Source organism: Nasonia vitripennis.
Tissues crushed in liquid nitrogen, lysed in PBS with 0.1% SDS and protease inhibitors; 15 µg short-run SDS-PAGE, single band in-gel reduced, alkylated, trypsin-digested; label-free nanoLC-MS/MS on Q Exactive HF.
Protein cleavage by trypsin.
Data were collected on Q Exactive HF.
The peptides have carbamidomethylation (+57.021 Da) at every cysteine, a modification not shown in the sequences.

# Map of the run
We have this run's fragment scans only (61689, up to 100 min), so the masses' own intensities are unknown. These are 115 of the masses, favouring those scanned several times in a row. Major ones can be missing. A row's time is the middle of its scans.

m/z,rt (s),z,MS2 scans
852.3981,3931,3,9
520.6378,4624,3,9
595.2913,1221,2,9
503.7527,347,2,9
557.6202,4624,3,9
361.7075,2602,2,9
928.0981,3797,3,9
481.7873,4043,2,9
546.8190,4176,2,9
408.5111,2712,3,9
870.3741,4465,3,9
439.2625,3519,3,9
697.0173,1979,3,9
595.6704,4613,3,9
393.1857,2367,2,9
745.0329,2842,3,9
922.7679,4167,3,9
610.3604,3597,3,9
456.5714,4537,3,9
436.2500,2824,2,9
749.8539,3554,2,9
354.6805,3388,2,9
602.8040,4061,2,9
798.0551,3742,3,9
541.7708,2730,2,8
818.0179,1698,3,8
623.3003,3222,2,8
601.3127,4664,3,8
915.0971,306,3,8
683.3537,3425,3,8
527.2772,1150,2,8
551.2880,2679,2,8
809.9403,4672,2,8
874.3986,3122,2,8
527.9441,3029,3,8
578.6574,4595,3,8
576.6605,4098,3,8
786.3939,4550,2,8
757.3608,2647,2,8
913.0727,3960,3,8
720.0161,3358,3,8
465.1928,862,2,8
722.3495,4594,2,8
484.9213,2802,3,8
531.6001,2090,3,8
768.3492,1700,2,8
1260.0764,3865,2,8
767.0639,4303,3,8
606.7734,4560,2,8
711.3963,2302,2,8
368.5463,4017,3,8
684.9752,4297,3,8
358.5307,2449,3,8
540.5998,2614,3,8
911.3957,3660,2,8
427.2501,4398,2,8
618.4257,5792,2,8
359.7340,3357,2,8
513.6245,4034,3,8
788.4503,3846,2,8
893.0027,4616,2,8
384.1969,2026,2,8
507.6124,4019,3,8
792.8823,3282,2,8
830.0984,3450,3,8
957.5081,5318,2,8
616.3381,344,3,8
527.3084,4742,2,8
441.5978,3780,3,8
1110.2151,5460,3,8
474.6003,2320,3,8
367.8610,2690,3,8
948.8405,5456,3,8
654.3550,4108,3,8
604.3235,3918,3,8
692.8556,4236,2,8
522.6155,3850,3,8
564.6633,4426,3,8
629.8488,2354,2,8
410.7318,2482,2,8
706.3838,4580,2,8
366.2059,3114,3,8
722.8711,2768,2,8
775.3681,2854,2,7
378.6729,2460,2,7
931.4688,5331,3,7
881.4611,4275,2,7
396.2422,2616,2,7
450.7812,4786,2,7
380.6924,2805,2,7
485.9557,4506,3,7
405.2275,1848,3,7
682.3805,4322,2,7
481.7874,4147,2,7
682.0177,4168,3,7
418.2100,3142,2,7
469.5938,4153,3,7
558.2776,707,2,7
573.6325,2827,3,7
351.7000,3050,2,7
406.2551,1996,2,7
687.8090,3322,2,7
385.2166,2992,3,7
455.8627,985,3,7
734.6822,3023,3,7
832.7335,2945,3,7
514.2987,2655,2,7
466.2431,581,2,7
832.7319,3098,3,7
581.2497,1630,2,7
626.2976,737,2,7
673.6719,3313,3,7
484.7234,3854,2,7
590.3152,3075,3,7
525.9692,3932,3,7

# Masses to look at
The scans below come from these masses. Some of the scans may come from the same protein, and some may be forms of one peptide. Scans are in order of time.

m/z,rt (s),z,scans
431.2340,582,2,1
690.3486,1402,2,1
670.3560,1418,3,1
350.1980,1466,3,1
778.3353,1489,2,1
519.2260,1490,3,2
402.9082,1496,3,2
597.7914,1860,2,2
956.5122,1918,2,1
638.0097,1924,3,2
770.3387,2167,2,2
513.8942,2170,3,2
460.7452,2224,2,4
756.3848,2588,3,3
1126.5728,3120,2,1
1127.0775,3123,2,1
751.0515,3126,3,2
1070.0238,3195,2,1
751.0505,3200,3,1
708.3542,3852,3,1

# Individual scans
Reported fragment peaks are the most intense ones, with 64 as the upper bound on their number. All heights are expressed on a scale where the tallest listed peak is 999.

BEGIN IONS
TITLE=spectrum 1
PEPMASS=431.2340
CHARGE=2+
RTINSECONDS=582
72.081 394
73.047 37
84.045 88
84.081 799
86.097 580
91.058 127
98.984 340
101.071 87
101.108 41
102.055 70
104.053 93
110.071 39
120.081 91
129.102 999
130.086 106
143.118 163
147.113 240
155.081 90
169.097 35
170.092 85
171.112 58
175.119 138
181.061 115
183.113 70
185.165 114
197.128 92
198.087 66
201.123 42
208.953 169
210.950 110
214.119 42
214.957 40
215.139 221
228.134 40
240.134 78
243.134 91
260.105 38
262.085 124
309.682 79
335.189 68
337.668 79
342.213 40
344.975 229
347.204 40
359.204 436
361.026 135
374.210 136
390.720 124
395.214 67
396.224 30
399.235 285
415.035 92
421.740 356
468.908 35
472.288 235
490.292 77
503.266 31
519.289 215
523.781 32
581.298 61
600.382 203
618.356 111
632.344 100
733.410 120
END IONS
Identified fragments:
m/z 175.119: y1
m/z 359.204: y3
m/z 472.288: y4
m/z 600.382: y5
m/z 374.210: y6(2+)
m/z 262.085: b2
m/z 503.266: b4
m/z 228.134: y4-NH3(2+)
m/z 342.213: y6-CH4SO(2+)
m/z 198.087: b2-CH4SO
m/z 243.134: b4-H2O(2+)
m/z 399.235: p-CH4SO(2+)
m/z 84.081: K-NH3 immonium
m/z 86.097: L/I immonium
m/z 101.108: K immonium
m/z 104.053: M immonium
Proposed peptide: NM[+15.9949]KIPSR
Assignment confidence: very high
Source protein: Fructose-1,6-bisphosphatase isozyme 2 (100114529, A0A7M7IPB6)

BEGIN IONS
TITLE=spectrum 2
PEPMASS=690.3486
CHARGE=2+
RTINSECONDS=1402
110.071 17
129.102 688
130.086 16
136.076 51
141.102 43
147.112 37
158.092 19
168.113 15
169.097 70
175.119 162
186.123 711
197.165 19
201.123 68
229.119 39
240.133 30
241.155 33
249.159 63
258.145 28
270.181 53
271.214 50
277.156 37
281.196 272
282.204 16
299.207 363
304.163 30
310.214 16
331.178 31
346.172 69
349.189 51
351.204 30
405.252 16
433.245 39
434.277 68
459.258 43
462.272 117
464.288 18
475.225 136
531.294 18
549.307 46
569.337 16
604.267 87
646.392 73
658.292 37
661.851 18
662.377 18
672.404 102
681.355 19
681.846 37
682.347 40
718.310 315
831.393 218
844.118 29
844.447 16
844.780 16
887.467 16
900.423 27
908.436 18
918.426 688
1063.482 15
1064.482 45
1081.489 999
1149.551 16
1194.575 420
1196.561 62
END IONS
Identified fragments:
m/z 175.119: y1
m/z 304.163: y2
m/z 475.225: y4
m/z 604.267: y5
m/z 718.310: y6
m/z 831.393: y7
m/z 918.426: y8
m/z 1081.489: y9
m/z 1194.575: y10
m/z 186.123: b2
m/z 299.207: b3
m/z 462.272: b4
m/z 549.307: b5
m/z 158.092: y1-NH3
m/z 900.423: y8-H2O
m/z 1063.482: y9-H2O
m/z 168.113: b2-H2O
m/z 169.097: b2-NH3
m/z 281.196: b3-H2O
m/z 531.294: b5-H2O
m/z 887.467: b8-H2O
m/z 271.214: a3
m/z 434.277: a4
m/z 201.123: internal SI
m/z 249.159: internal IY-CO
m/z 277.156: internal IY
m/z 405.252: internal KIY
m/z 136.076: Y immonium
Proposed peptide: GKIYSINEGNER
Assignment confidence: very high
Source protein: Fructose-1,6-bisphosphatase isozyme 2 (100114529, A0A7M7IPB6)

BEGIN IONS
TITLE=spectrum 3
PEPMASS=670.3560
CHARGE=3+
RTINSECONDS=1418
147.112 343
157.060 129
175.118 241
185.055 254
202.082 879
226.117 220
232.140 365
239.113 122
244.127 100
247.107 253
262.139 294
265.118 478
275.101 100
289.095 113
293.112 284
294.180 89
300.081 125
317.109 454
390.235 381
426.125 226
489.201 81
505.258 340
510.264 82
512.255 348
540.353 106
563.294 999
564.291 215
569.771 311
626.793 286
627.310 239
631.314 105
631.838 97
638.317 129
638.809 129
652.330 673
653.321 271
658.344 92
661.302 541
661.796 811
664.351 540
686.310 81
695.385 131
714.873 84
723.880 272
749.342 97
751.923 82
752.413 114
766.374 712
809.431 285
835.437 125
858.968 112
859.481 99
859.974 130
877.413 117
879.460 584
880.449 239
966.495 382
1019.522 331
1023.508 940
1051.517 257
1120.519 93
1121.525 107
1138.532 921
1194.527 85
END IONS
Identified fragments:
m/z 175.118: y1
m/z 563.294: y5
m/z 835.437: y8
m/z 1019.522: y10
m/z 510.264: y10(2+)
m/z 695.385: y13(2+)
m/z 751.923: y14(2+)
m/z 809.431: y15(2+)
m/z 858.968: y16(2+)
m/z 293.112: b2
m/z 723.880: b13(2+)
m/z 275.101: b2-H2O
m/z 489.201: b4-H2O
m/z 714.873: b13-H2O(2+)
m/z 265.118: a2
m/z 664.351: p-H2O(3+)
Proposed peptide: EYVDLKKNPSSGKPYGAR
Assignment confidence: very high
Source protein: Fructose-1,6-bisphosphatase isozyme 2 (100114529, A0A7M7IPB6)
Likely also present: SNDGSLNFDKDK, 2+, precursor 670.31. Ions: y1 147.112, b2 202.082, y2 262.139, b3 317.109, y3 390.235, y4 505.258, y5 652.330, y6 766.374, y9 1023.508, y10 1138.532

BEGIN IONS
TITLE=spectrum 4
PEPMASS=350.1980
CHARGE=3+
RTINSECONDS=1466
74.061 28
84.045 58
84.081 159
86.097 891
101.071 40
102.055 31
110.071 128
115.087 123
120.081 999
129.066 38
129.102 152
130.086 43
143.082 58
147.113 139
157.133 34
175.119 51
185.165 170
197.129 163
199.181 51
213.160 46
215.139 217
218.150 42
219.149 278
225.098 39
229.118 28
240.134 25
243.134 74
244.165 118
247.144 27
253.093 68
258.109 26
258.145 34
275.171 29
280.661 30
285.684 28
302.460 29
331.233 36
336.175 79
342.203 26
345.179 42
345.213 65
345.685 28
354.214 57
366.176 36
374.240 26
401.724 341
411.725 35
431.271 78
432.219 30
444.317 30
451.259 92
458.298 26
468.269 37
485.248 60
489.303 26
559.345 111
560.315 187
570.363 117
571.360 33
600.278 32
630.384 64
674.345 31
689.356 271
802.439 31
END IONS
Identified fragments:
m/z 147.113: y1
m/z 74.061: y1(2+)
m/z 431.271: y3
m/z 560.315: y4
m/z 280.661: y4(2+)
m/z 689.356: y5
m/z 345.179: y5(2+)
m/z 802.439: y6
m/z 401.724: y6(2+)
m/z 451.259: y7(2+)
m/z 247.144: b2
m/z 129.102: y1-H2O
m/z 130.086: y1-NH3
m/z 336.175: y5-H2O(2+)
m/z 219.149: a2
m/z 185.165: internal VL-CO
m/z 213.160: internal VL
m/z 215.139: internal LE-CO
m/z 243.134: internal LE
m/z 258.109: internal EQ
m/z 342.203: internal VLE
m/z 84.045: E-H2O immonium
m/z 84.081: K-NH3 immonium
m/z 86.097: L/I immonium
m/z 101.071: Q immonium
m/z 102.055: E immonium
m/z 120.081: F immonium
Proposed peptide: FVLEEQRK
Assignment confidence: high
Source protein: Fructose-1,6-bisphosphatase isozyme 2 (100114529, A0A7M7IPB6)

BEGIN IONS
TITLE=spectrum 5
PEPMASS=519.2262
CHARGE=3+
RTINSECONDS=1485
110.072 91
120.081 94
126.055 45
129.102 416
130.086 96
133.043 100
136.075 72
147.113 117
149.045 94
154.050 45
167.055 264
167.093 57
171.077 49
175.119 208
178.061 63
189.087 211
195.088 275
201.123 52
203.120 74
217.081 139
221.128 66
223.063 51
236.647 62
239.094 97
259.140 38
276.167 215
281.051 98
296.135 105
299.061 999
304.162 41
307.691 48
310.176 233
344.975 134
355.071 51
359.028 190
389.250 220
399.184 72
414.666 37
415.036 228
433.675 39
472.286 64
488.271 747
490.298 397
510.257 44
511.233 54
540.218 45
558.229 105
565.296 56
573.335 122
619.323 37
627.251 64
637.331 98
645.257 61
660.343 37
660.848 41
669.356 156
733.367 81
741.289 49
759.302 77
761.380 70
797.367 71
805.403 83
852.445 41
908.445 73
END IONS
Identified fragments:
m/z 175.119: y1
m/z 276.167: y2
m/z 389.250: y3
m/z 490.298: y4
m/z 637.331: y5
m/z 797.367: y6
m/z 399.184: y6(2+)
m/z 195.088: b2
m/z 296.135: b3
m/z 558.229: b5
m/z 645.257: b6
m/z 759.302: b7
m/z 259.140: y2-NH3
m/z 472.286: y4-H2O
m/z 236.647: y4-H2O(2+)
m/z 573.335: y5-CH4SO
m/z 619.323: y5-H2O
m/z 733.367: y6-CH4SO
m/z 540.218: b5-H2O
m/z 627.251: b6-H2O
m/z 741.289: b7-H2O
m/z 167.093: a2
m/z 110.072: H immonium
m/z 120.081: F immonium
m/z 133.043: C(cam) immonium
Proposed peptide: GHTFDSNCM[+15.9949]TLTR
Assignment confidence: very high
Source protein: Fructose-1,6-bisphosphatase isozyme 2 (100114529, A0A7M7IPB6)

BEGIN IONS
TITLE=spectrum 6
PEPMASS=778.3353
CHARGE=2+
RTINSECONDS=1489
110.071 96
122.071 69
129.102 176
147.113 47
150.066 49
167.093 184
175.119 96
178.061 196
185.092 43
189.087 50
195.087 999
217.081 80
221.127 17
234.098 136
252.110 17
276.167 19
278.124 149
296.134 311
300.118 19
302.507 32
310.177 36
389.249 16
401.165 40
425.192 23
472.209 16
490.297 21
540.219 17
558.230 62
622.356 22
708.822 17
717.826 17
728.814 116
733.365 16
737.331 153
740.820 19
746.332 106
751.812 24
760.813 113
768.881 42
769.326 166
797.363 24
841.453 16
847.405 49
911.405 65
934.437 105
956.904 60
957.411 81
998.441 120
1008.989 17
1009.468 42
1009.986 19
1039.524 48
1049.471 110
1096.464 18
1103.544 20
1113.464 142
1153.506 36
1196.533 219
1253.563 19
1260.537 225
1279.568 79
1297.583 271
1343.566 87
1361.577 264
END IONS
The same neutral mass as scan 5, in a different charge state and at about the same time. Recurring here: that scan's b2, b3, b5, y1, y2, y3, y4 and y6.
Identified fragments:
m/z 175.119: y1
m/z 276.167: y2
m/z 389.249: y3
m/z 490.297: y4
m/z 797.363: y6
m/z 911.405: y7
m/z 998.441: y8
m/z 1113.464: y9
m/z 1260.537: y10
m/z 1361.577: y11
m/z 195.087: b2
m/z 296.134: b3
m/z 558.230: b5
m/z 733.365: y6-CH4SO
m/z 847.405: y7-CH4SO
m/z 934.437: y8-CH4SO
m/z 1049.471: y9-CH4SO
m/z 1196.533: y10-CH4SO
m/z 1297.583: y11-CH4SO
m/z 1343.566: y11-H2O
m/z 740.820: y12-H2O(2+)
m/z 278.124: b3-H2O
m/z 425.192: b4-H2O
m/z 540.219: b5-H2O
m/z 167.093: a2
m/z 746.332: p-CH4SO(2+)
m/z 769.326: p-H2O(2+)
m/z 110.071: H immonium
Proposed peptide: GHTFDSNCM[+15.9949]TLTR
Assignment confidence: very high
Source protein: Fructose-1,6-bisphosphatase isozyme 2 (100114529, A0A7M7IPB6)

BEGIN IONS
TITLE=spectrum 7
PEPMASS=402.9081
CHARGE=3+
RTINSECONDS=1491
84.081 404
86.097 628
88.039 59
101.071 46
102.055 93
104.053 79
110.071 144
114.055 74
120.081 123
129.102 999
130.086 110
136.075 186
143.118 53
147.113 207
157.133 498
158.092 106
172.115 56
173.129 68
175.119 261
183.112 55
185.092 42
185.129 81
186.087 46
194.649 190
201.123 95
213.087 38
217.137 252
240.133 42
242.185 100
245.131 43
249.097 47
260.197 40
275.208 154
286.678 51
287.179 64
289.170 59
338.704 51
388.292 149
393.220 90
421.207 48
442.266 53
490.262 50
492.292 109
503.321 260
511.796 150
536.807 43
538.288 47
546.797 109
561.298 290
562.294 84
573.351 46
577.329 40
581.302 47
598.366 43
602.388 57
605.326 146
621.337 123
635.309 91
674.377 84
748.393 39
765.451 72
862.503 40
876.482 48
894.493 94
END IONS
Identified fragments:
m/z 147.113: y1
m/z 275.208: y2
m/z 388.292: y3
m/z 194.649: y3(2+)
m/z 503.321: y4
m/z 602.388: y5
m/z 765.451: y6
m/z 894.493: y7
m/z 511.796: y8(2+)
m/z 185.129: b2
m/z 442.266: b4
m/z 605.326: b5
m/z 129.102: y1-H2O
m/z 130.086: y1-NH3
m/z 876.482: y7-H2O
m/z 157.133: a2
m/z 421.207: internal KEY
m/z 84.081: K-NH3 immonium
m/z 86.097: L/I immonium
m/z 88.039: D immonium
m/z 102.055: E immonium
m/z 136.075: Y immonium
Proposed peptide: AIKEYVDLKK
Assignment confidence: very high
Source protein: Fructose-1,6-bisphosphatase isozyme 2 (100114529, A0A7M7IPB6)

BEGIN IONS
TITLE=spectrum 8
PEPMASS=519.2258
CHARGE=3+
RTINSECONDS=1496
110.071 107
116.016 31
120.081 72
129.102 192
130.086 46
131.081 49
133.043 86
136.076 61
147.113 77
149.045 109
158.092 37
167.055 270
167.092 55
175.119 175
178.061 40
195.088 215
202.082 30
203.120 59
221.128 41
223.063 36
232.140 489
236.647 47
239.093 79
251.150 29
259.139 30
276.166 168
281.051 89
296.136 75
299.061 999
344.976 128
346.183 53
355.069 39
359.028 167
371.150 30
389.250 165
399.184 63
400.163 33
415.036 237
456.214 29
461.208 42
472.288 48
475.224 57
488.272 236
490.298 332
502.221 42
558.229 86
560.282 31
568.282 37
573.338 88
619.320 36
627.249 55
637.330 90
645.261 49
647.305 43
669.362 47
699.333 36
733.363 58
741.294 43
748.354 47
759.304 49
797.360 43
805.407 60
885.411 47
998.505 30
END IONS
Same neutral mass as scan 6, in a different charge state and at about the same time. Shared peaks include scan 6's b2, b3, b5, y1, y2, y3, y4 and y6.
Identified fragments:
m/z 175.119: y1
m/z 276.166: y2
m/z 389.250: y3
m/z 490.298: y4
m/z 637.330: y5
m/z 797.360: y6
m/z 399.184: y6(2+)
m/z 195.088: b2
m/z 296.136: b3
m/z 558.229: b5
m/z 645.261: b6
m/z 759.304: b7
m/z 158.092: y1-NH3
m/z 259.139: y2-NH3
m/z 472.288: y4-H2O
m/z 236.647: y4-H2O(2+)
m/z 573.338: y5-CH4SO
m/z 619.320: y5-H2O
m/z 733.363: y6-CH4SO
m/z 627.249: b6-H2O
m/z 741.294: b7-H2O
m/z 371.150: b7-H2O(2+)
m/z 167.092: a2
m/z 110.071: H immonium
m/z 120.081: F immonium
m/z 133.043: C(cam) immonium
Proposed peptide: GHTFDSNCM[+15.9949]TLTR
Assignment confidence: very high
Source protein: Fructose-1,6-bisphosphatase isozyme 2 (100114529, A0A7M7IPB6)

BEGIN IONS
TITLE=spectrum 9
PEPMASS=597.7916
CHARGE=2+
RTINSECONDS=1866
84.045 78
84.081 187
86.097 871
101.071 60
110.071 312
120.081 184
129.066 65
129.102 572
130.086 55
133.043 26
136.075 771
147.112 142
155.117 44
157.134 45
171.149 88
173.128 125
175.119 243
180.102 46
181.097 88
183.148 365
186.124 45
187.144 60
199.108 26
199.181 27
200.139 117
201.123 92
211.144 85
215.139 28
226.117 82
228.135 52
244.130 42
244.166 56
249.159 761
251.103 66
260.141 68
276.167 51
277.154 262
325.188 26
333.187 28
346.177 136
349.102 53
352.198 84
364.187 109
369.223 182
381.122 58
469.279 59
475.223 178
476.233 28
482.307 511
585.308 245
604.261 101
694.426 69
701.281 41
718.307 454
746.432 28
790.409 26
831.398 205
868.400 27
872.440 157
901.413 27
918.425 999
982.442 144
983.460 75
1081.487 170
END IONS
Relative to scan 2, this peptide measures about 185.11 Da lighter. The peaks in common include scan 2's y1, y4, y5, y6, y7, y8 and y9. Shifted by that mass: scan 2's b4 to 277.154 (b2 here), b5 to 364.187 (b3 here).
Identified fragments:
m/z 175.119: y1
m/z 475.223: y4
m/z 604.261: y5
m/z 718.307: y6
m/z 831.398: y7
m/z 918.425: y8
m/z 1081.487: y9
m/z 277.154: b2
m/z 364.187: b3
m/z 701.281: y6-NH3
m/z 901.413: y8-NH3
m/z 346.177: b3-H2O
m/z 249.159: a2
m/z 173.128: internal SI-CO
m/z 200.139: internal IN-CO
m/z 201.123: internal SI
m/z 228.135: internal IN
m/z 251.103: internal YS
m/z 84.045: E-H2O immonium
m/z 86.097: L/I immonium
m/z 136.075: Y immonium
Proposed peptide: IYSINEGNER
Assignment confidence: very high
Source protein: Fructose-1,6-bisphosphatase isozyme 2 (100114529, A0A7M7IPB6)

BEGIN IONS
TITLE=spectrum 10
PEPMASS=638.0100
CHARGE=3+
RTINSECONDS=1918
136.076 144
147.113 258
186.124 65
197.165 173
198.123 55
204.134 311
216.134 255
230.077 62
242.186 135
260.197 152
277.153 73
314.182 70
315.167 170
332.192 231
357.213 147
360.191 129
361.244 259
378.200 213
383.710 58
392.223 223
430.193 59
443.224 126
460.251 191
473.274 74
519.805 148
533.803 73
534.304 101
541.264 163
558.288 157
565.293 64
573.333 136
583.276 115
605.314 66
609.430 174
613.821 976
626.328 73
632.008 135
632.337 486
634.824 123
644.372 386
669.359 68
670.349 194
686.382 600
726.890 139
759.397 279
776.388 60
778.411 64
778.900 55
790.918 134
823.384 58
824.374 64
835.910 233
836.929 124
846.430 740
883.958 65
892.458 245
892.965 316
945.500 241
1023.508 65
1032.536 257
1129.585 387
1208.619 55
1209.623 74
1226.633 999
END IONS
Identified fragments:
m/z 147.113: y1
m/z 204.134: y2
m/z 332.192: y3
m/z 460.251: y4
m/z 573.333: y5
m/z 644.372: y6
m/z 759.397: y7
m/z 846.430: y8
m/z 945.500: y9
m/z 1032.536: y10
m/z 1129.585: y11
m/z 565.293: y11(2+)
m/z 1226.633: y12
m/z 613.821: y12(2+)
m/z 778.411: y15(2+)
m/z 835.910: y16(2+)
m/z 892.458: y17(2+)
m/z 242.186: b2
m/z 357.213: b3
m/z 558.288: b5
m/z 686.382: b6
m/z 392.223: b7(2+)
m/z 533.803: b10(2+)
m/z 634.824: b12(2+)
m/z 670.349: b13(2+)
m/z 726.890: b14(2+)
m/z 790.918: b15(2+)
m/z 186.124: y2-H2O
m/z 315.167: y3-NH3
m/z 443.224: y4-NH3
m/z 314.182: y6-NH3(2+)
m/z 1208.619: y12-H2O
m/z 1209.623: y12-NH3
m/z 605.314: y12-NH3(2+)
m/z 883.958: y17-NH3(2+)
m/z 541.264: b5-NH3
m/z 669.359: b6-NH3
m/z 383.710: b7-NH3(2+)
m/z 632.008: p-H2O(3+)
m/z 632.337: p-NH3(3+)
m/z 198.123: internal SK-H2O
m/z 216.134: internal SK
m/z 230.077: internal DN
m/z 430.193: internal LDNS
m/z 583.276: internal PPSVSD
m/z 892.965: y17(2+) M+1
Proposed peptide: KLDNSKPPSVSDALQQGK
Assignment confidence: very high
Source protein: Fructose-1,6-bisphosphatase isozyme 2 (100114529, A0A7M7IPB6)

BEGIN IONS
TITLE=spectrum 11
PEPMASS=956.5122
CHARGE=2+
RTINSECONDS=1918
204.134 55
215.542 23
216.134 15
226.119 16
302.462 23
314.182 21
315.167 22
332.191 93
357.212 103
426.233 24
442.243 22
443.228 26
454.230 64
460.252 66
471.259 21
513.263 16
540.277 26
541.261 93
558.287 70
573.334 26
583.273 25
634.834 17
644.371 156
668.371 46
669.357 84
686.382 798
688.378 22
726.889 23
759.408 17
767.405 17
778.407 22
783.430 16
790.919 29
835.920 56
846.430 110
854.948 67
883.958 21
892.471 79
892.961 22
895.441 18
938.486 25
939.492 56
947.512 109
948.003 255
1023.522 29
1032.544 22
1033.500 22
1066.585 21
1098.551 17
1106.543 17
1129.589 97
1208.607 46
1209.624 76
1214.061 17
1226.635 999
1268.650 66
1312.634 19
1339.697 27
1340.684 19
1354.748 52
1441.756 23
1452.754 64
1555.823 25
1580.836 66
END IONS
The same neutral mass as scan 10, in a different charge state and at about the same time. Shared peaks include that scan's y7, y8, y10, y11, y12, y15(2+), y16(2+) and y17(2+).
Identified fragments:
m/z 204.134: y2
m/z 332.191: y3
m/z 460.252: y4
m/z 573.334: y5
m/z 644.371: y6
m/z 759.408: y7
m/z 846.430: y8
m/z 1032.544: y10
m/z 1129.589: y11
m/z 1226.635: y12
m/z 1354.748: y13
m/z 1441.756: y14
m/z 1555.823: y15
m/z 778.407: y15(2+)
m/z 835.920: y16(2+)
m/z 892.471: y17(2+)
m/z 357.212: b3
m/z 471.259: b4
m/z 558.287: b5
m/z 686.382: b6
m/z 783.430: b7
m/z 1066.585: b10
m/z 1268.650: b12
m/z 634.834: b12(2+)
m/z 1339.697: b13
m/z 1452.754: b14
m/z 726.889: b14(2+)
m/z 1580.836: b15
m/z 790.919: b15(2+)
m/z 854.948: b16(2+)
m/z 314.182: y3-H2O
m/z 315.167: y3-NH3
m/z 442.243: y4-H2O
m/z 443.228: y4-NH3
m/z 1208.607: y12-H2O
m/z 1209.624: y12-NH3
m/z 883.958: y17-NH3(2+)
m/z 454.230: b4-NH3
m/z 540.277: b5-H2O
m/z 541.261: b5-NH3
m/z 668.371: b6-H2O
m/z 669.357: b6-NH3
m/z 947.512: p-H2O(2+)
m/z 948.003: p-NH3(2+)
m/z 216.134: internal SK
m/z 583.273: internal PPSVSD
Proposed peptide: KLDNSKPPSVSDALQQGK
Assignment confidence: very high
Source protein: Fructose-1,6-bisphosphatase isozyme 2 (100114529, A0A7M7IPB6)

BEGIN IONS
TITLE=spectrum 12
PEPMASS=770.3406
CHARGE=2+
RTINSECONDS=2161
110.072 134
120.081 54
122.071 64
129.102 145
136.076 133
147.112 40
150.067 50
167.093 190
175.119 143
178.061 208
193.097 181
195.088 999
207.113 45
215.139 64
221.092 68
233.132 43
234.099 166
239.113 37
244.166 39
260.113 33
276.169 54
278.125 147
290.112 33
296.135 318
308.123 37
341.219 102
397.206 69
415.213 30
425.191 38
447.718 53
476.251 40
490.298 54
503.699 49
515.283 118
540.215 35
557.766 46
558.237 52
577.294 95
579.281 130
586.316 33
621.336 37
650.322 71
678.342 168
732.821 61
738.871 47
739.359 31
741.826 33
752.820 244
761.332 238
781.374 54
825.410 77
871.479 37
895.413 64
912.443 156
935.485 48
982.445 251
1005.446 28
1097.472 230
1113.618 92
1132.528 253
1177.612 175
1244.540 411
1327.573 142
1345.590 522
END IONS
Against scan 8, this peptide measures about 15.99 Da lighter. Recurring here: that scan's b2, b3, b5, y1, y2 and y4. Moved by the same mass: that scan's y5 to 621.336, y6 to 781.374.
Identified fragments:
m/z 175.119: y1
m/z 276.169: y2
m/z 490.298: y4
m/z 621.336: y5
m/z 781.374: y6
m/z 895.413: y7
m/z 982.445: y8
m/z 1097.472: y9
m/z 1244.540: y10
m/z 1345.590: y11
m/z 741.826: y12(2+)
m/z 195.088: b2
m/z 296.135: b3
m/z 558.237: b5
m/z 1327.573: y11-H2O
m/z 732.821: y12-H2O(2+)
m/z 278.125: b3-H2O
m/z 425.191: b4-H2O
m/z 540.215: b5-H2O
m/z 167.093: a2
m/z 761.332: p-H2O(2+)
m/z 215.139: internal TL
m/z 239.113: internal HT
m/z 110.072: H immonium
m/z 120.081: F immonium
Proposed peptide: GHTFDSNCMTLTR
Assignment confidence: very high
Source protein: Fructose-1,6-bisphosphatase isozyme 2 (100114529, A0A7M7IPB6)

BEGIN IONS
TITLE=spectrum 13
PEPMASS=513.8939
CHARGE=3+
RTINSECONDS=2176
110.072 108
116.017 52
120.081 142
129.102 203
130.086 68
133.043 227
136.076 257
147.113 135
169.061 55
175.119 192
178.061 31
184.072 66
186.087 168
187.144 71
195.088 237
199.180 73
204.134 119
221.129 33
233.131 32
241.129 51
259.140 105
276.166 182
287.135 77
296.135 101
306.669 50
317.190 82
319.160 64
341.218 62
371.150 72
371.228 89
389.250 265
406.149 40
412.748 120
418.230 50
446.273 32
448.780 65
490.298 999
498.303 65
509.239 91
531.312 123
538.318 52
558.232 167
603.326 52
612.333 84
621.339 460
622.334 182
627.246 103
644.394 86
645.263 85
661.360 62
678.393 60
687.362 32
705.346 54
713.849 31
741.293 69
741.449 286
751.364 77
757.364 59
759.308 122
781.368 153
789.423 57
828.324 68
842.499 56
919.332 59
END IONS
The same neutral mass as scan 12, at another charge and at about the same time. Recurring here: scan 12's b2, b3, b5, y1, y2, y4, y5 and y6.
Identified fragments:
m/z 175.119: y1
m/z 276.166: y2
m/z 389.250: y3
m/z 490.298: y4
m/z 621.339: y5
m/z 781.368: y6
m/z 195.088: b2
m/z 296.135: b3
m/z 558.232: b5
m/z 645.263: b6
m/z 759.308: b7
m/z 919.332: b8
m/z 259.140: y2-NH3
m/z 603.326: y5-H2O
m/z 627.246: b6-H2O
m/z 741.293: b7-H2O
m/z 371.150: b7-H2O(2+)
m/z 110.072: H immonium
m/z 120.081: F immonium
m/z 133.043: C(cam) immonium
Proposed peptide: GHTFDSNCMTLTR
Assignment confidence: very high
Source protein: Fructose-1,6-bisphosphatase isozyme 2 (100114529, A0A7M7IPB6)

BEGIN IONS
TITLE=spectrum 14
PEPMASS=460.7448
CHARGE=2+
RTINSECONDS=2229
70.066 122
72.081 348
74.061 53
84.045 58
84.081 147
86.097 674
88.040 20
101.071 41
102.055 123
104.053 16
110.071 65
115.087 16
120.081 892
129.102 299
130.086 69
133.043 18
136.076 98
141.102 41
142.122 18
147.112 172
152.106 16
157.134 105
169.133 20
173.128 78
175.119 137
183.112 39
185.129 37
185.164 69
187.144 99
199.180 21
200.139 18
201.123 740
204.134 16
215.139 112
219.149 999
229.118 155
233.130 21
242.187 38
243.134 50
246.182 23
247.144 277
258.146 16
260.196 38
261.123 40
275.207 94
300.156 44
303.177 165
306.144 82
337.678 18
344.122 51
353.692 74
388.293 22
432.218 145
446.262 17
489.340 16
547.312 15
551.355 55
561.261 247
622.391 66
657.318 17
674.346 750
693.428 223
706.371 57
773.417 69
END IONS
Compared with scan 4, this peptide measures about 128.10 Da lighter. The peaks in common include scan 4's b2. Moved by the same mass, divided by the ion's charge: that scan's y3 to 303.177 (y2 here), y4 to 432.218 (y3 here), y5 to 561.261 (y4 here), y6 to 674.346 (y5 here), y6(2+) to 337.678 (y5(2+) here).
Identified fragments:
m/z 175.119: y1
m/z 303.177: y2
m/z 432.218: y3
m/z 561.261: y4
m/z 674.346: y5
m/z 337.678: y5(2+)
m/z 773.417: y6
m/z 247.144: b2
m/z 657.318: y5-NH3
m/z 219.149: a2
m/z 215.139: internal LE-CO
m/z 243.134: internal LE
m/z 72.081: V immonium
m/z 84.045: E-H2O immonium
m/z 86.097: L/I immonium
m/z 101.071: Q immonium
m/z 102.055: E immonium
m/z 120.081: F immonium
Proposed peptide: FVLEEQR
Assignment confidence: very high
Source protein: Fructose-1,6-bisphosphatase isozyme 2 (100114529, A0A7M7IPB6)

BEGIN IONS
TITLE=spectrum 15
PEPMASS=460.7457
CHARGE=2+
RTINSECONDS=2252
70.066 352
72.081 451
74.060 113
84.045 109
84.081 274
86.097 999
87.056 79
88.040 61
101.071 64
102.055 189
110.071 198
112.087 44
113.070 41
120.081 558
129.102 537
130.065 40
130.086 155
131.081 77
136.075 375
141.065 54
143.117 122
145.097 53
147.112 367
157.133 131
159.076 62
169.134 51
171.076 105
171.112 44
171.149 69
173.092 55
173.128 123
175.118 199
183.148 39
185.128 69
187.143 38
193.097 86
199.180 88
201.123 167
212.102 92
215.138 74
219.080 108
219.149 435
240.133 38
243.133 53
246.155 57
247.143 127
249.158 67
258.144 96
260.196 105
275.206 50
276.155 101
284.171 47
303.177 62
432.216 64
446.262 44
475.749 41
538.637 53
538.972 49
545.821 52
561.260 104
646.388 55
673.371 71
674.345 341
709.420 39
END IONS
Same precursor as scan 14 and at about the same time. Shared peaks include that scan's b2, y1, y2, y3, y4 and y5.
Identified fragments:
m/z 175.118: y1
m/z 303.177: y2
m/z 432.216: y3
m/z 561.260: y4
m/z 674.345: y5
m/z 247.143: b2
m/z 219.149: a2
m/z 72.081: V immonium
m/z 84.045: E-H2O immonium
m/z 86.097: L/I immonium
m/z 101.071: Q immonium
m/z 102.055: E immonium
m/z 112.087: R-NH3 immonium
m/z 120.081: F immonium
Proposed peptide: FVLEEQR
Assignment confidence: very high
Source protein: Fructose-1,6-bisphosphatase isozyme 2 (100114529, A0A7M7IPB6)

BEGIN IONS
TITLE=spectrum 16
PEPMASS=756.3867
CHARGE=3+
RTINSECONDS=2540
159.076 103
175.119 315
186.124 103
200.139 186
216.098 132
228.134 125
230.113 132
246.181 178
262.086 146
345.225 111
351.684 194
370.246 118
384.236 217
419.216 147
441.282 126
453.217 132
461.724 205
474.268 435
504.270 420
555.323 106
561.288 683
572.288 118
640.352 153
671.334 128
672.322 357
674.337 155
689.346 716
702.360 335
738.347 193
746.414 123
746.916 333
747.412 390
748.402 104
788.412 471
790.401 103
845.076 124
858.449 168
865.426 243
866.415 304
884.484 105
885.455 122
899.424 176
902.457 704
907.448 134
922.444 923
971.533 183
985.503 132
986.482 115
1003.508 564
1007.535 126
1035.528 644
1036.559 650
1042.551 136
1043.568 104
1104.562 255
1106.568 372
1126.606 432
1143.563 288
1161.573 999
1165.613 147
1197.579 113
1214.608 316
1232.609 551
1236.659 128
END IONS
Identified fragments:
m/z 246.181: y2
m/z 504.270: y4
m/z 561.288: y5
m/z 689.346: y6
m/z 788.412: y7
m/z 902.457: y8
m/z 1003.508: y9
m/z 1104.562: y10
m/z 1161.573: y11
m/z 1232.609: y12
m/z 200.139: b2
m/z 370.246: b4
m/z 441.282: b5
m/z 555.323: b6
m/z 702.360: b7
m/z 351.684: b7(2+)
m/z 865.426: b8
m/z 922.444: b9
m/z 461.724: b9(2+)
m/z 1035.528: b10
m/z 1106.568: b11
m/z 671.334: y6-H2O
m/z 672.322: y6-NH3
m/z 985.503: y9-H2O
m/z 986.482: y9-NH3
m/z 1143.563: y11-H2O
m/z 572.288: y11-H2O(2+)
m/z 1214.608: y12-H2O
m/z 858.449: b9-CH4SO
m/z 453.217: b9-NH3(2+)
m/z 971.533: b10-CH4SO
m/z 674.337: b14-H2O(2+)
m/z 1007.535: a10
m/z 159.076: internal GT
m/z 216.098: internal TN
m/z 230.113: internal AGT
m/z 262.086: internal NM[+15.9949]
Proposed peptide: KAGIANM[+15.9949]YGIAGTTNVQGEEVK
Assignment confidence: very high
Source protein: Fructose-1,6-bisphosphatase isozyme 2 (100114529, A0A7M7IPB6)
Likely also present: NIRPVIVEDEAVR, 2+, precursor 755.42. Ions: y1 175.119, b2 228.134, y3 345.225, b3 384.236, y4 474.268, y10 1126.606, b10 1165.613, b11 1236.659

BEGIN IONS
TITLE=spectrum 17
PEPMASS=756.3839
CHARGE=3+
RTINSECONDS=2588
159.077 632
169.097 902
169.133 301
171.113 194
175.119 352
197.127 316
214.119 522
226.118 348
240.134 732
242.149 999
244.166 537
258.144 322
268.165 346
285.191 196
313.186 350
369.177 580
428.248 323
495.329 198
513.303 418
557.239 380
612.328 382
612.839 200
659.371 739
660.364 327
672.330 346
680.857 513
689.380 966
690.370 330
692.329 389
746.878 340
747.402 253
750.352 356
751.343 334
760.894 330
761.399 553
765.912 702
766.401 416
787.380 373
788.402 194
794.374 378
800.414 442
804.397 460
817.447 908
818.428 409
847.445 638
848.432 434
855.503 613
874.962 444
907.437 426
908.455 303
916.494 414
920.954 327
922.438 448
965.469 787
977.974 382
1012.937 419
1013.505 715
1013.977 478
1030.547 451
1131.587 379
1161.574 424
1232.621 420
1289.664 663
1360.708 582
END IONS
Identified fragments:
m/z 689.380: y6
m/z 817.447: y7
m/z 916.494: y8
m/z 1030.547: y9
m/z 1131.587: y10
m/z 1289.664: y12
m/z 1360.708: y13
m/z 680.857: y13(2+)
m/z 765.912: y15(2+)
m/z 847.445: y16(2+)
m/z 920.954: y17(2+)
m/z 977.974: y18(2+)
m/z 1013.505: y19(2+)
m/z 242.149: b3
m/z 313.186: b4
m/z 907.437: b9
m/z 800.414: y7-NH3
m/z 557.239: b6-NH3
m/z 285.191: a4
Proposed peptide: AGIANM[+15.9949]YGIAGTTNVQGEEVKK
Assignment confidence: very high
Source protein: Fructose-1,6-bisphosphatase isozyme 2 (100114529, A0A7M7IPB6)

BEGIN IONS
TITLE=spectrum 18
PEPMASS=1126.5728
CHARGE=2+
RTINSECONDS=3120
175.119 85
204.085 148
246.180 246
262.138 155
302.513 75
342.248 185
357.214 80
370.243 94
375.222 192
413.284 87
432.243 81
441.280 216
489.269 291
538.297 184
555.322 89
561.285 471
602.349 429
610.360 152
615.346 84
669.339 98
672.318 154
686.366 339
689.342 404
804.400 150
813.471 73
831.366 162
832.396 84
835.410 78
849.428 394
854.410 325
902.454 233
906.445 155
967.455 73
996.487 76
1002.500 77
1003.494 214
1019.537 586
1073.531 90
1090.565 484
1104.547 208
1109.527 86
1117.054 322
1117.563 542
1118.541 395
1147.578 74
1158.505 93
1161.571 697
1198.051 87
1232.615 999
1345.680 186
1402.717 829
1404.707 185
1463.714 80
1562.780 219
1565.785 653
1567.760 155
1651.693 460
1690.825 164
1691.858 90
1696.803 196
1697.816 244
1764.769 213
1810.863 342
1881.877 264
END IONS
Identified fragments:
m/z 246.180: y2
m/z 375.222: y3
m/z 561.285: y5
m/z 689.342: y6
m/z 902.454: y8
m/z 1003.494: y9
m/z 1104.547: y10
m/z 1161.571: y11
m/z 1232.615: y12
m/z 1345.680: y13
m/z 1402.717: y14
m/z 1565.785: y15
m/z 1696.803: y16
m/z 1810.863: y17
m/z 1881.877: y18
m/z 370.243: b4
m/z 441.280: b5
m/z 555.322: b6
m/z 686.366: b7
m/z 849.428: b8
m/z 906.445: b9
m/z 1019.537: b10
m/z 1090.565: b11
m/z 1147.578: b12
m/z 1463.714: b15
m/z 1562.780: b16
m/z 1690.825: b17
m/z 357.214: y3-H2O
m/z 672.318: y6-NH3
m/z 538.297: b6-NH3
m/z 669.339: b7-NH3
m/z 832.396: b8-NH3
m/z 1002.500: b10-NH3
m/z 1073.531: b11-NH3
m/z 342.248: a4
m/z 413.284: a5
m/z 1117.054: p-H2O(2+)
m/z 1117.563: p-NH3(2+)
m/z 1697.816: y16 M+1
Proposed peptide: KAGIANMYGIAGTTNVQGEEVK selected as M+1
Assignment confidence: very high
Source protein: Fructose-1,6-bisphosphatase isozyme 2 (100114529, A0A7M7IPB6)

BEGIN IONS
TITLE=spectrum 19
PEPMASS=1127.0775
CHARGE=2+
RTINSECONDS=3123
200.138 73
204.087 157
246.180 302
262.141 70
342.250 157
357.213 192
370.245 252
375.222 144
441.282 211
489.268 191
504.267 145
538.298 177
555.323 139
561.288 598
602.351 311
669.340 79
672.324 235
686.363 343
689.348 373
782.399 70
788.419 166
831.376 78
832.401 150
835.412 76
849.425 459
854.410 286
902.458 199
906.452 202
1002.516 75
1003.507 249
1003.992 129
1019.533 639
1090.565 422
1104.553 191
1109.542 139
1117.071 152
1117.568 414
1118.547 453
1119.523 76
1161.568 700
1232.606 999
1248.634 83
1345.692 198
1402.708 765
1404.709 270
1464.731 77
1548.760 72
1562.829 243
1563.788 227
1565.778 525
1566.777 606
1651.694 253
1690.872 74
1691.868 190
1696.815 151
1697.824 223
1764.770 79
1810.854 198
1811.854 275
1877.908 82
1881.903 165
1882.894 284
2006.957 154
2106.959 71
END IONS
Identified fragments:
m/z 246.180: y2
m/z 375.222: y3
m/z 504.267: y4
m/z 561.288: y5
m/z 689.348: y6
m/z 788.419: y7
m/z 902.458: y8
m/z 1003.507: y9
m/z 1104.553: y10
m/z 1161.568: y11
m/z 1232.606: y12
m/z 1345.692: y13
m/z 1402.708: y14
m/z 1565.778: y15
m/z 1696.815: y16
m/z 1810.854: y17
m/z 1881.903: y18
m/z 200.138: b2
m/z 370.245: b4
m/z 441.282: b5
m/z 555.323: b6
m/z 686.363: b7
m/z 849.425: b8
m/z 906.452: b9
m/z 1019.533: b10
m/z 1090.565: b11
m/z 1248.634: b13
m/z 1690.872: b17
m/z 357.213: y3-H2O
m/z 672.324: y6-NH3
m/z 1548.760: y15-NH3
m/z 538.298: b6-NH3
m/z 669.340: b7-NH3
m/z 832.401: b8-NH3
m/z 1002.516: b10-NH3
m/z 342.250: a4
m/z 1117.071: p-H2O(2+)
m/z 1117.568: p-NH3(2+)
m/z 1566.777: y15 M+1
m/z 1691.868: b17 M+1
m/z 1697.824: y16 M+1
m/z 1811.854: y17 M+1
m/z 1882.894: y18 M+1
Proposed peptide: KAGIANMYGIAGTTNVQGEEVK selected as M+2
Assignment confidence: very high
Source protein: Fructose-1,6-bisphosphatase isozyme 2 (100114529, A0A7M7IPB6)

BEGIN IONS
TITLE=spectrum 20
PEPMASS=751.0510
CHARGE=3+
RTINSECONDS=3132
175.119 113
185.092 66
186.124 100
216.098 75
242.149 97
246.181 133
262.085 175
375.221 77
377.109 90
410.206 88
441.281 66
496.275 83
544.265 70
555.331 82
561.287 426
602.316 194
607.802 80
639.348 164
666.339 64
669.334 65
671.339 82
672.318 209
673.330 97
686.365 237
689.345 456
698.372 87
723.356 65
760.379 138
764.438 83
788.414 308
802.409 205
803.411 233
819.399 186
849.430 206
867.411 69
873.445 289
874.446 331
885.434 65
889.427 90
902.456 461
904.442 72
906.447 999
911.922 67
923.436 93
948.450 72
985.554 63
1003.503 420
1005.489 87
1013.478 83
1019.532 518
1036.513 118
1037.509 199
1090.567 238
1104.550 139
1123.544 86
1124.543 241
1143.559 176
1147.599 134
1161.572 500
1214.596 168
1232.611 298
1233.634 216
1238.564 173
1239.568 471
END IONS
Against scan 16, this peptide measures about 16.01 Da lighter. Recurring here: scan 16's y5, y6, y7, y8, y9, y10, y11 and y12. Moved by the same mass: scan 16's b7 to 686.365, b8 to 849.430, b9 to 906.447, b10 to 1019.532, b11 to 1090.567.
Identified fragments:
m/z 246.181: y2
m/z 375.221: y3
m/z 561.287: y5
m/z 689.345: y6
m/z 788.414: y7
m/z 902.456: y8
m/z 1003.503: y9
m/z 1104.550: y10
m/z 1161.572: y11
m/z 1232.611: y12
m/z 441.281: b5
m/z 686.365: b7
m/z 849.430: b8
m/z 906.447: b9
m/z 1019.532: b10
m/z 1090.567: b11
m/z 1147.599: b12
m/z 874.446: b18(2+)
m/z 544.265: y5-NH3
m/z 671.339: y6-H2O
m/z 672.318: y6-NH3
m/z 885.434: y8-NH3
m/z 1143.559: y11-H2O
m/z 1214.596: y12-H2O
m/z 607.802: y12-H2O(2+)
m/z 669.334: b7-NH3
m/z 889.427: b9-NH3
m/z 666.339: b14-H2O(2+)
m/z 723.356: b15-H2O(2+)
m/z 216.098: internal TN
m/z 242.149: internal AGI
Proposed peptide: KAGIANMYGIAGTTNVQGEEVK
Assignment confidence: very high
Source protein: Fructose-1,6-bisphosphatase isozyme 2 (100114529, A0A7M7IPB6)

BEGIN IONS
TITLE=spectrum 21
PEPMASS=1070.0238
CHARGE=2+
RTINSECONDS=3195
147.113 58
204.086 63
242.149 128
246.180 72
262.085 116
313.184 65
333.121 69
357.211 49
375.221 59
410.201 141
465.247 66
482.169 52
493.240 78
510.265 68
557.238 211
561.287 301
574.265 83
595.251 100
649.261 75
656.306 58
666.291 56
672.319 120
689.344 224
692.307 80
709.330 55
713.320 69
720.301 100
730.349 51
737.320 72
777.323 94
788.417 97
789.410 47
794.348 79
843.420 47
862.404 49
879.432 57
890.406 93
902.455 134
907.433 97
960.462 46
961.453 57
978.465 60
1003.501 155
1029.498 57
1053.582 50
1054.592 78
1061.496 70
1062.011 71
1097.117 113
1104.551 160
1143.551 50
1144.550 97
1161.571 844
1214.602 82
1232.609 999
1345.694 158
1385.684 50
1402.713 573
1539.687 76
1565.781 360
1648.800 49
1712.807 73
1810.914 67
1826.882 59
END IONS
Relative to scan 17, this peptide measures about 128.10 Da lighter. The peaks in common include that scan's b3, b4 and b9. Shifted by that mass: scan 17's y6 to 561.287 (y5 here), y7 to 689.344 (y6 here), y9 to 902.455 (y8 here), y10 to 1003.501 (y9 here), y12 to 1161.571 (y11 here).
Identified fragments:
m/z 147.113: y1
m/z 246.180: y2
m/z 375.221: y3
m/z 561.287: y5
m/z 689.344: y6
m/z 788.417: y7
m/z 902.455: y8
m/z 1003.501: y9
m/z 1104.551: y10
m/z 1161.571: y11
m/z 1232.609: y12
m/z 1345.694: y13
m/z 1402.713: y14
m/z 1565.781: y15
m/z 1712.807: y16
m/z 242.149: b3
m/z 313.184: b4
m/z 574.265: b6
m/z 737.320: b7
m/z 794.348: b8
m/z 907.433: b9
m/z 978.465: b10
m/z 357.211: y3-H2O
m/z 672.319: y6-NH3
m/z 1143.551: y11-H2O
m/z 1144.550: y11-NH3
m/z 1214.602: y12-H2O
m/z 1385.684: y14-NH3
m/z 410.201: b5-NH3
m/z 510.265: b6-CH4SO
m/z 557.238: b6-NH3
m/z 720.301: b7-NH3
m/z 730.349: b8-CH4SO
m/z 777.323: b8-NH3
m/z 890.406: b9-NH3
m/z 960.462: b10-H2O
m/z 709.330: a7
m/z 879.432: a9
m/z 262.085: internal NM[+15.9949]
m/z 333.121: internal ANM[+15.9949]
m/z 482.169: internal NM[+15.9949]YG
Proposed peptide: AGIANM[+15.9949]YGIAGTTNVQGEEVK
Assignment confidence: very high
Source protein: Fructose-1,6-bisphosphatase isozyme 2 (100114529, A0A7M7IPB6)

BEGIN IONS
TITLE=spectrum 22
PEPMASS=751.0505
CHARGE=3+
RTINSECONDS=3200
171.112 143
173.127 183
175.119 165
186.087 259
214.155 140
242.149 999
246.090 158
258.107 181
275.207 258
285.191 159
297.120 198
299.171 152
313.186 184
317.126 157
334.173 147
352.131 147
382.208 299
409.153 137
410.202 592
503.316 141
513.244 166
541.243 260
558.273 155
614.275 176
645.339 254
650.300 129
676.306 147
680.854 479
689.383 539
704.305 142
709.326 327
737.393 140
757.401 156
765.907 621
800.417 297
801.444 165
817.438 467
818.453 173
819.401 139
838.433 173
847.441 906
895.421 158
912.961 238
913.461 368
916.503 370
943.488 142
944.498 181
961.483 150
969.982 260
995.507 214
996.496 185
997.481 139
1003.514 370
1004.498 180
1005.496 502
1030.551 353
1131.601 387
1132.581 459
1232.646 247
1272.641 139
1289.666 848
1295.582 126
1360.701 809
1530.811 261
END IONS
Against scan 17, this peptide measures about 16.00 Da lighter. Shared peaks include scan 17's y8, y9, y10, y12, y13, y13(2+), y15(2+) and y16(2+). Shifted by that mass, divided by the ion's charge: scan 17's y17(2+) to 912.961, y18(2+) to 969.982, y19(2+) to 1005.496.
Identified fragments:
m/z 275.207: y2
m/z 503.316: y4
m/z 689.383: y6
m/z 817.438: y7
m/z 916.503: y8
m/z 1030.551: y9
m/z 1131.601: y10
m/z 1232.646: y11
m/z 1289.666: y12
m/z 645.339: y12(2+)
m/z 1360.701: y13
m/z 680.854: y13(2+)
m/z 737.393: y14(2+)
m/z 1530.811: y15
m/z 765.907: y15(2+)
m/z 847.441: y16(2+)
m/z 912.961: y17(2+)
m/z 969.982: y18(2+)
m/z 1005.496: y19(2+)
m/z 242.149: b3
m/z 313.186: b4
m/z 558.273: b6
m/z 800.417: y7-NH3
m/z 1272.641: y12-NH3
m/z 757.401: y15-NH3(2+)
m/z 838.433: y16-H2O(2+)
m/z 996.496: y19-H2O(2+)
m/z 410.202: b5-NH3
m/z 541.243: b6-NH3
m/z 704.305: b7-NH3
m/z 214.155: a3
m/z 285.191: a4
m/z 171.112: internal GI
m/z 186.087: internal AN
m/z 246.090: internal NM
m/z 299.171: internal IAN
m/z 317.126: internal ANM
m/z 334.173: internal YGI
m/z 352.131: internal MYG
m/z 409.153: internal NMY
m/z 913.461: y17(2+) M+1
Proposed peptide: AGIANMYGIAGTTNVQGEEVKK
Assignment confidence: very high
Source protein: Fructose-1,6-bisphosphatase isozyme 2 (100114529, A0A7M7IPB6)

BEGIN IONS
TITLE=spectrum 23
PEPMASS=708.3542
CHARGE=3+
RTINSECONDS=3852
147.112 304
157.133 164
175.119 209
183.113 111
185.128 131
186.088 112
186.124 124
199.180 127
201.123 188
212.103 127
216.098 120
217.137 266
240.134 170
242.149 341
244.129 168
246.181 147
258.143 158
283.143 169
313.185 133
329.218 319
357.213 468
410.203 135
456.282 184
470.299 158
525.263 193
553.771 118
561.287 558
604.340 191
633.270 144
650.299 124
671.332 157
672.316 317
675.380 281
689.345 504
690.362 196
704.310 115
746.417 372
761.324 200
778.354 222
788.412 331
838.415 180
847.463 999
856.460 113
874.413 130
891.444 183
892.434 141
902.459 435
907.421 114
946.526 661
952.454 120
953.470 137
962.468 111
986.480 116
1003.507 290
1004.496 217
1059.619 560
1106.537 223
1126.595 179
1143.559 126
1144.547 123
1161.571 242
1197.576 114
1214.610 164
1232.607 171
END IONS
Relative to scan 21, this peptide measures about 15.99 Da lighter. Shared peaks include that scan's y2, y5, y6, y7, y8, y9, y11 and y12. Shifted by that mass: that scan's b8 to 778.354, b9 to 891.444, b10 to 962.468.
Identified fragments:
m/z 147.112: y1
m/z 246.181: y2
m/z 561.287: y5
m/z 689.345: y6
m/z 788.412: y7
m/z 902.459: y8
m/z 1003.507: y9
m/z 1161.571: y11
m/z 1232.607: y12
m/z 242.149: b3
m/z 313.185: b4
m/z 778.354: b8
m/z 891.444: b9
m/z 962.468: b10
m/z 357.213: y3-H2O
m/z 671.332: y6-H2O
m/z 672.316: y6-NH3
m/z 986.480: y9-NH3
m/z 1143.559: y11-H2O
m/z 1144.547: y11-NH3
m/z 410.203: b5-NH3
m/z 704.310: b7-NH3
m/z 761.324: b8-NH3
m/z 874.413: b9-NH3
m/z 157.133: internal IA-CO
m/z 185.128: internal IA
m/z 186.088: internal AN
m/z 216.098: internal TN
Proposed peptide: AGIANMYGIAGTTNVQGEEVK
Assignment confidence: very high
Source protein: Fructose-1,6-bisphosphatase isozyme 2 (100114529, A0A7M7IPB6)
Likely also present: LSGVLVTAAASTVAR, 2+, precursor 708.41. Ions: y1 175.119, b2 201.123, b3 258.143, b5 470.299, y6 604.340, y7 675.380, y8 746.417, y9 847.463, y10 946.526, y11 1059.619

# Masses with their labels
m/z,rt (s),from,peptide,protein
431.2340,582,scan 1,NM[+15.9949]KIPSR,"Fructose-1,6-bisphosphatase isozyme 2 (A0A7M7IPB6)"
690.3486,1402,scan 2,GKIYSINEGNER,"Fructose-1,6-bisphosphatase isozyme 2 (A0A7M7IPB6)"
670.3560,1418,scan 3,EYVDLKKNPSSGKPYGAR,"Fructose-1,6-bisphosphatase isozyme 2 (A0A7M7IPB6)"
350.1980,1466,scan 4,FVLEEQRK,"Fructose-1,6-bisphosphatase isozyme 2 (A0A7M7IPB6)"
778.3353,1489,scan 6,GHTFDSNCM[+15.9949]TLTR,"Fructose-1,6-bisphosphatase isozyme 2 (A0A7M7IPB6)"
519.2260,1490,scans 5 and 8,GHTFDSNCM[+15.9949]TLTR,"Fructose-1,6-bisphosphatase isozyme 2 (A0A7M7IPB6)"
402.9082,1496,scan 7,AIKEYVDLKK,"Fructose-1,6-bisphosphatase isozyme 2 (A0A7M7IPB6)"
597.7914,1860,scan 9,IYSINEGNER,"Fructose-1,6-bisphosphatase isozyme 2 (A0A7M7IPB6)"
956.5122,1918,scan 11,KLDNSKPPSVSDALQQGK,"Fructose-1,6-bisphosphatase isozyme 2 (A0A7M7IPB6)"
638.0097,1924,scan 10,KLDNSKPPSVSDALQQGK,"Fructose-1,6-bisphosphatase isozyme 2 (A0A7M7IPB6)"
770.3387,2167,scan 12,GHTFDSNCMTLTR,"Fructose-1,6-bisphosphatase isozyme 2 (A0A7M7IPB6)"
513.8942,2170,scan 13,GHTFDSNCMTLTR,"Fructose-1,6-bisphosphatase isozyme 2 (A0A7M7IPB6)"
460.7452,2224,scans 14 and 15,FVLEEQR,"Fructose-1,6-bisphosphatase isozyme 2 (A0A7M7IPB6)"
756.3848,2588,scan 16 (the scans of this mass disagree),KAGIANM[+15.9949]YGIAGTTNVQGEEVK,"Fructose-1,6-bisphosphatase isozyme 2 (A0A7M7IPB6)"
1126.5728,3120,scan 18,KAGIANMYGIAGTTNVQGEEVK selected as M+1,"Fructose-1,6-bisphosphatase isozyme 2 (A0A7M7IPB6)"
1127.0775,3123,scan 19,KAGIANMYGIAGTTNVQGEEVK selected as M+2,"Fructose-1,6-bisphosphatase isozyme 2 (A0A7M7IPB6)"
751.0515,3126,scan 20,KAGIANMYGIAGTTNVQGEEVK,"Fructose-1,6-bisphosphatase isozyme 2 (A0A7M7IPB6)"
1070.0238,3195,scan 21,AGIANM[+15.9949]YGIAGTTNVQGEEVK,"Fructose-1,6-bisphosphatase isozyme 2 (A0A7M7IPB6)"
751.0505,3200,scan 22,AGIANMYGIAGTTNVQGEEVKK,"Fructose-1,6-bisphosphatase isozyme 2 (A0A7M7IPB6)"
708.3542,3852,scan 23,AGIANMYGIAGTTNVQGEEVK,"Fructose-1,6-bisphosphatase isozyme 2 (A0A7M7IPB6)"

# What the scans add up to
- Scans 1, 2, 3, 4, 5, 6, 7, 8, 9, 10, 11, 12, 13, 14, 15, 16, 17, 18, 19, 20, 21, 22 and 23: 12 peptides of Fructose-1,6-bisphosphatase isozyme 2 (100114529, A0A7M7IPB6). These scans cover residues 5-25, 53-75, 144-161, 203-221 and 226-246 of its 338 residues.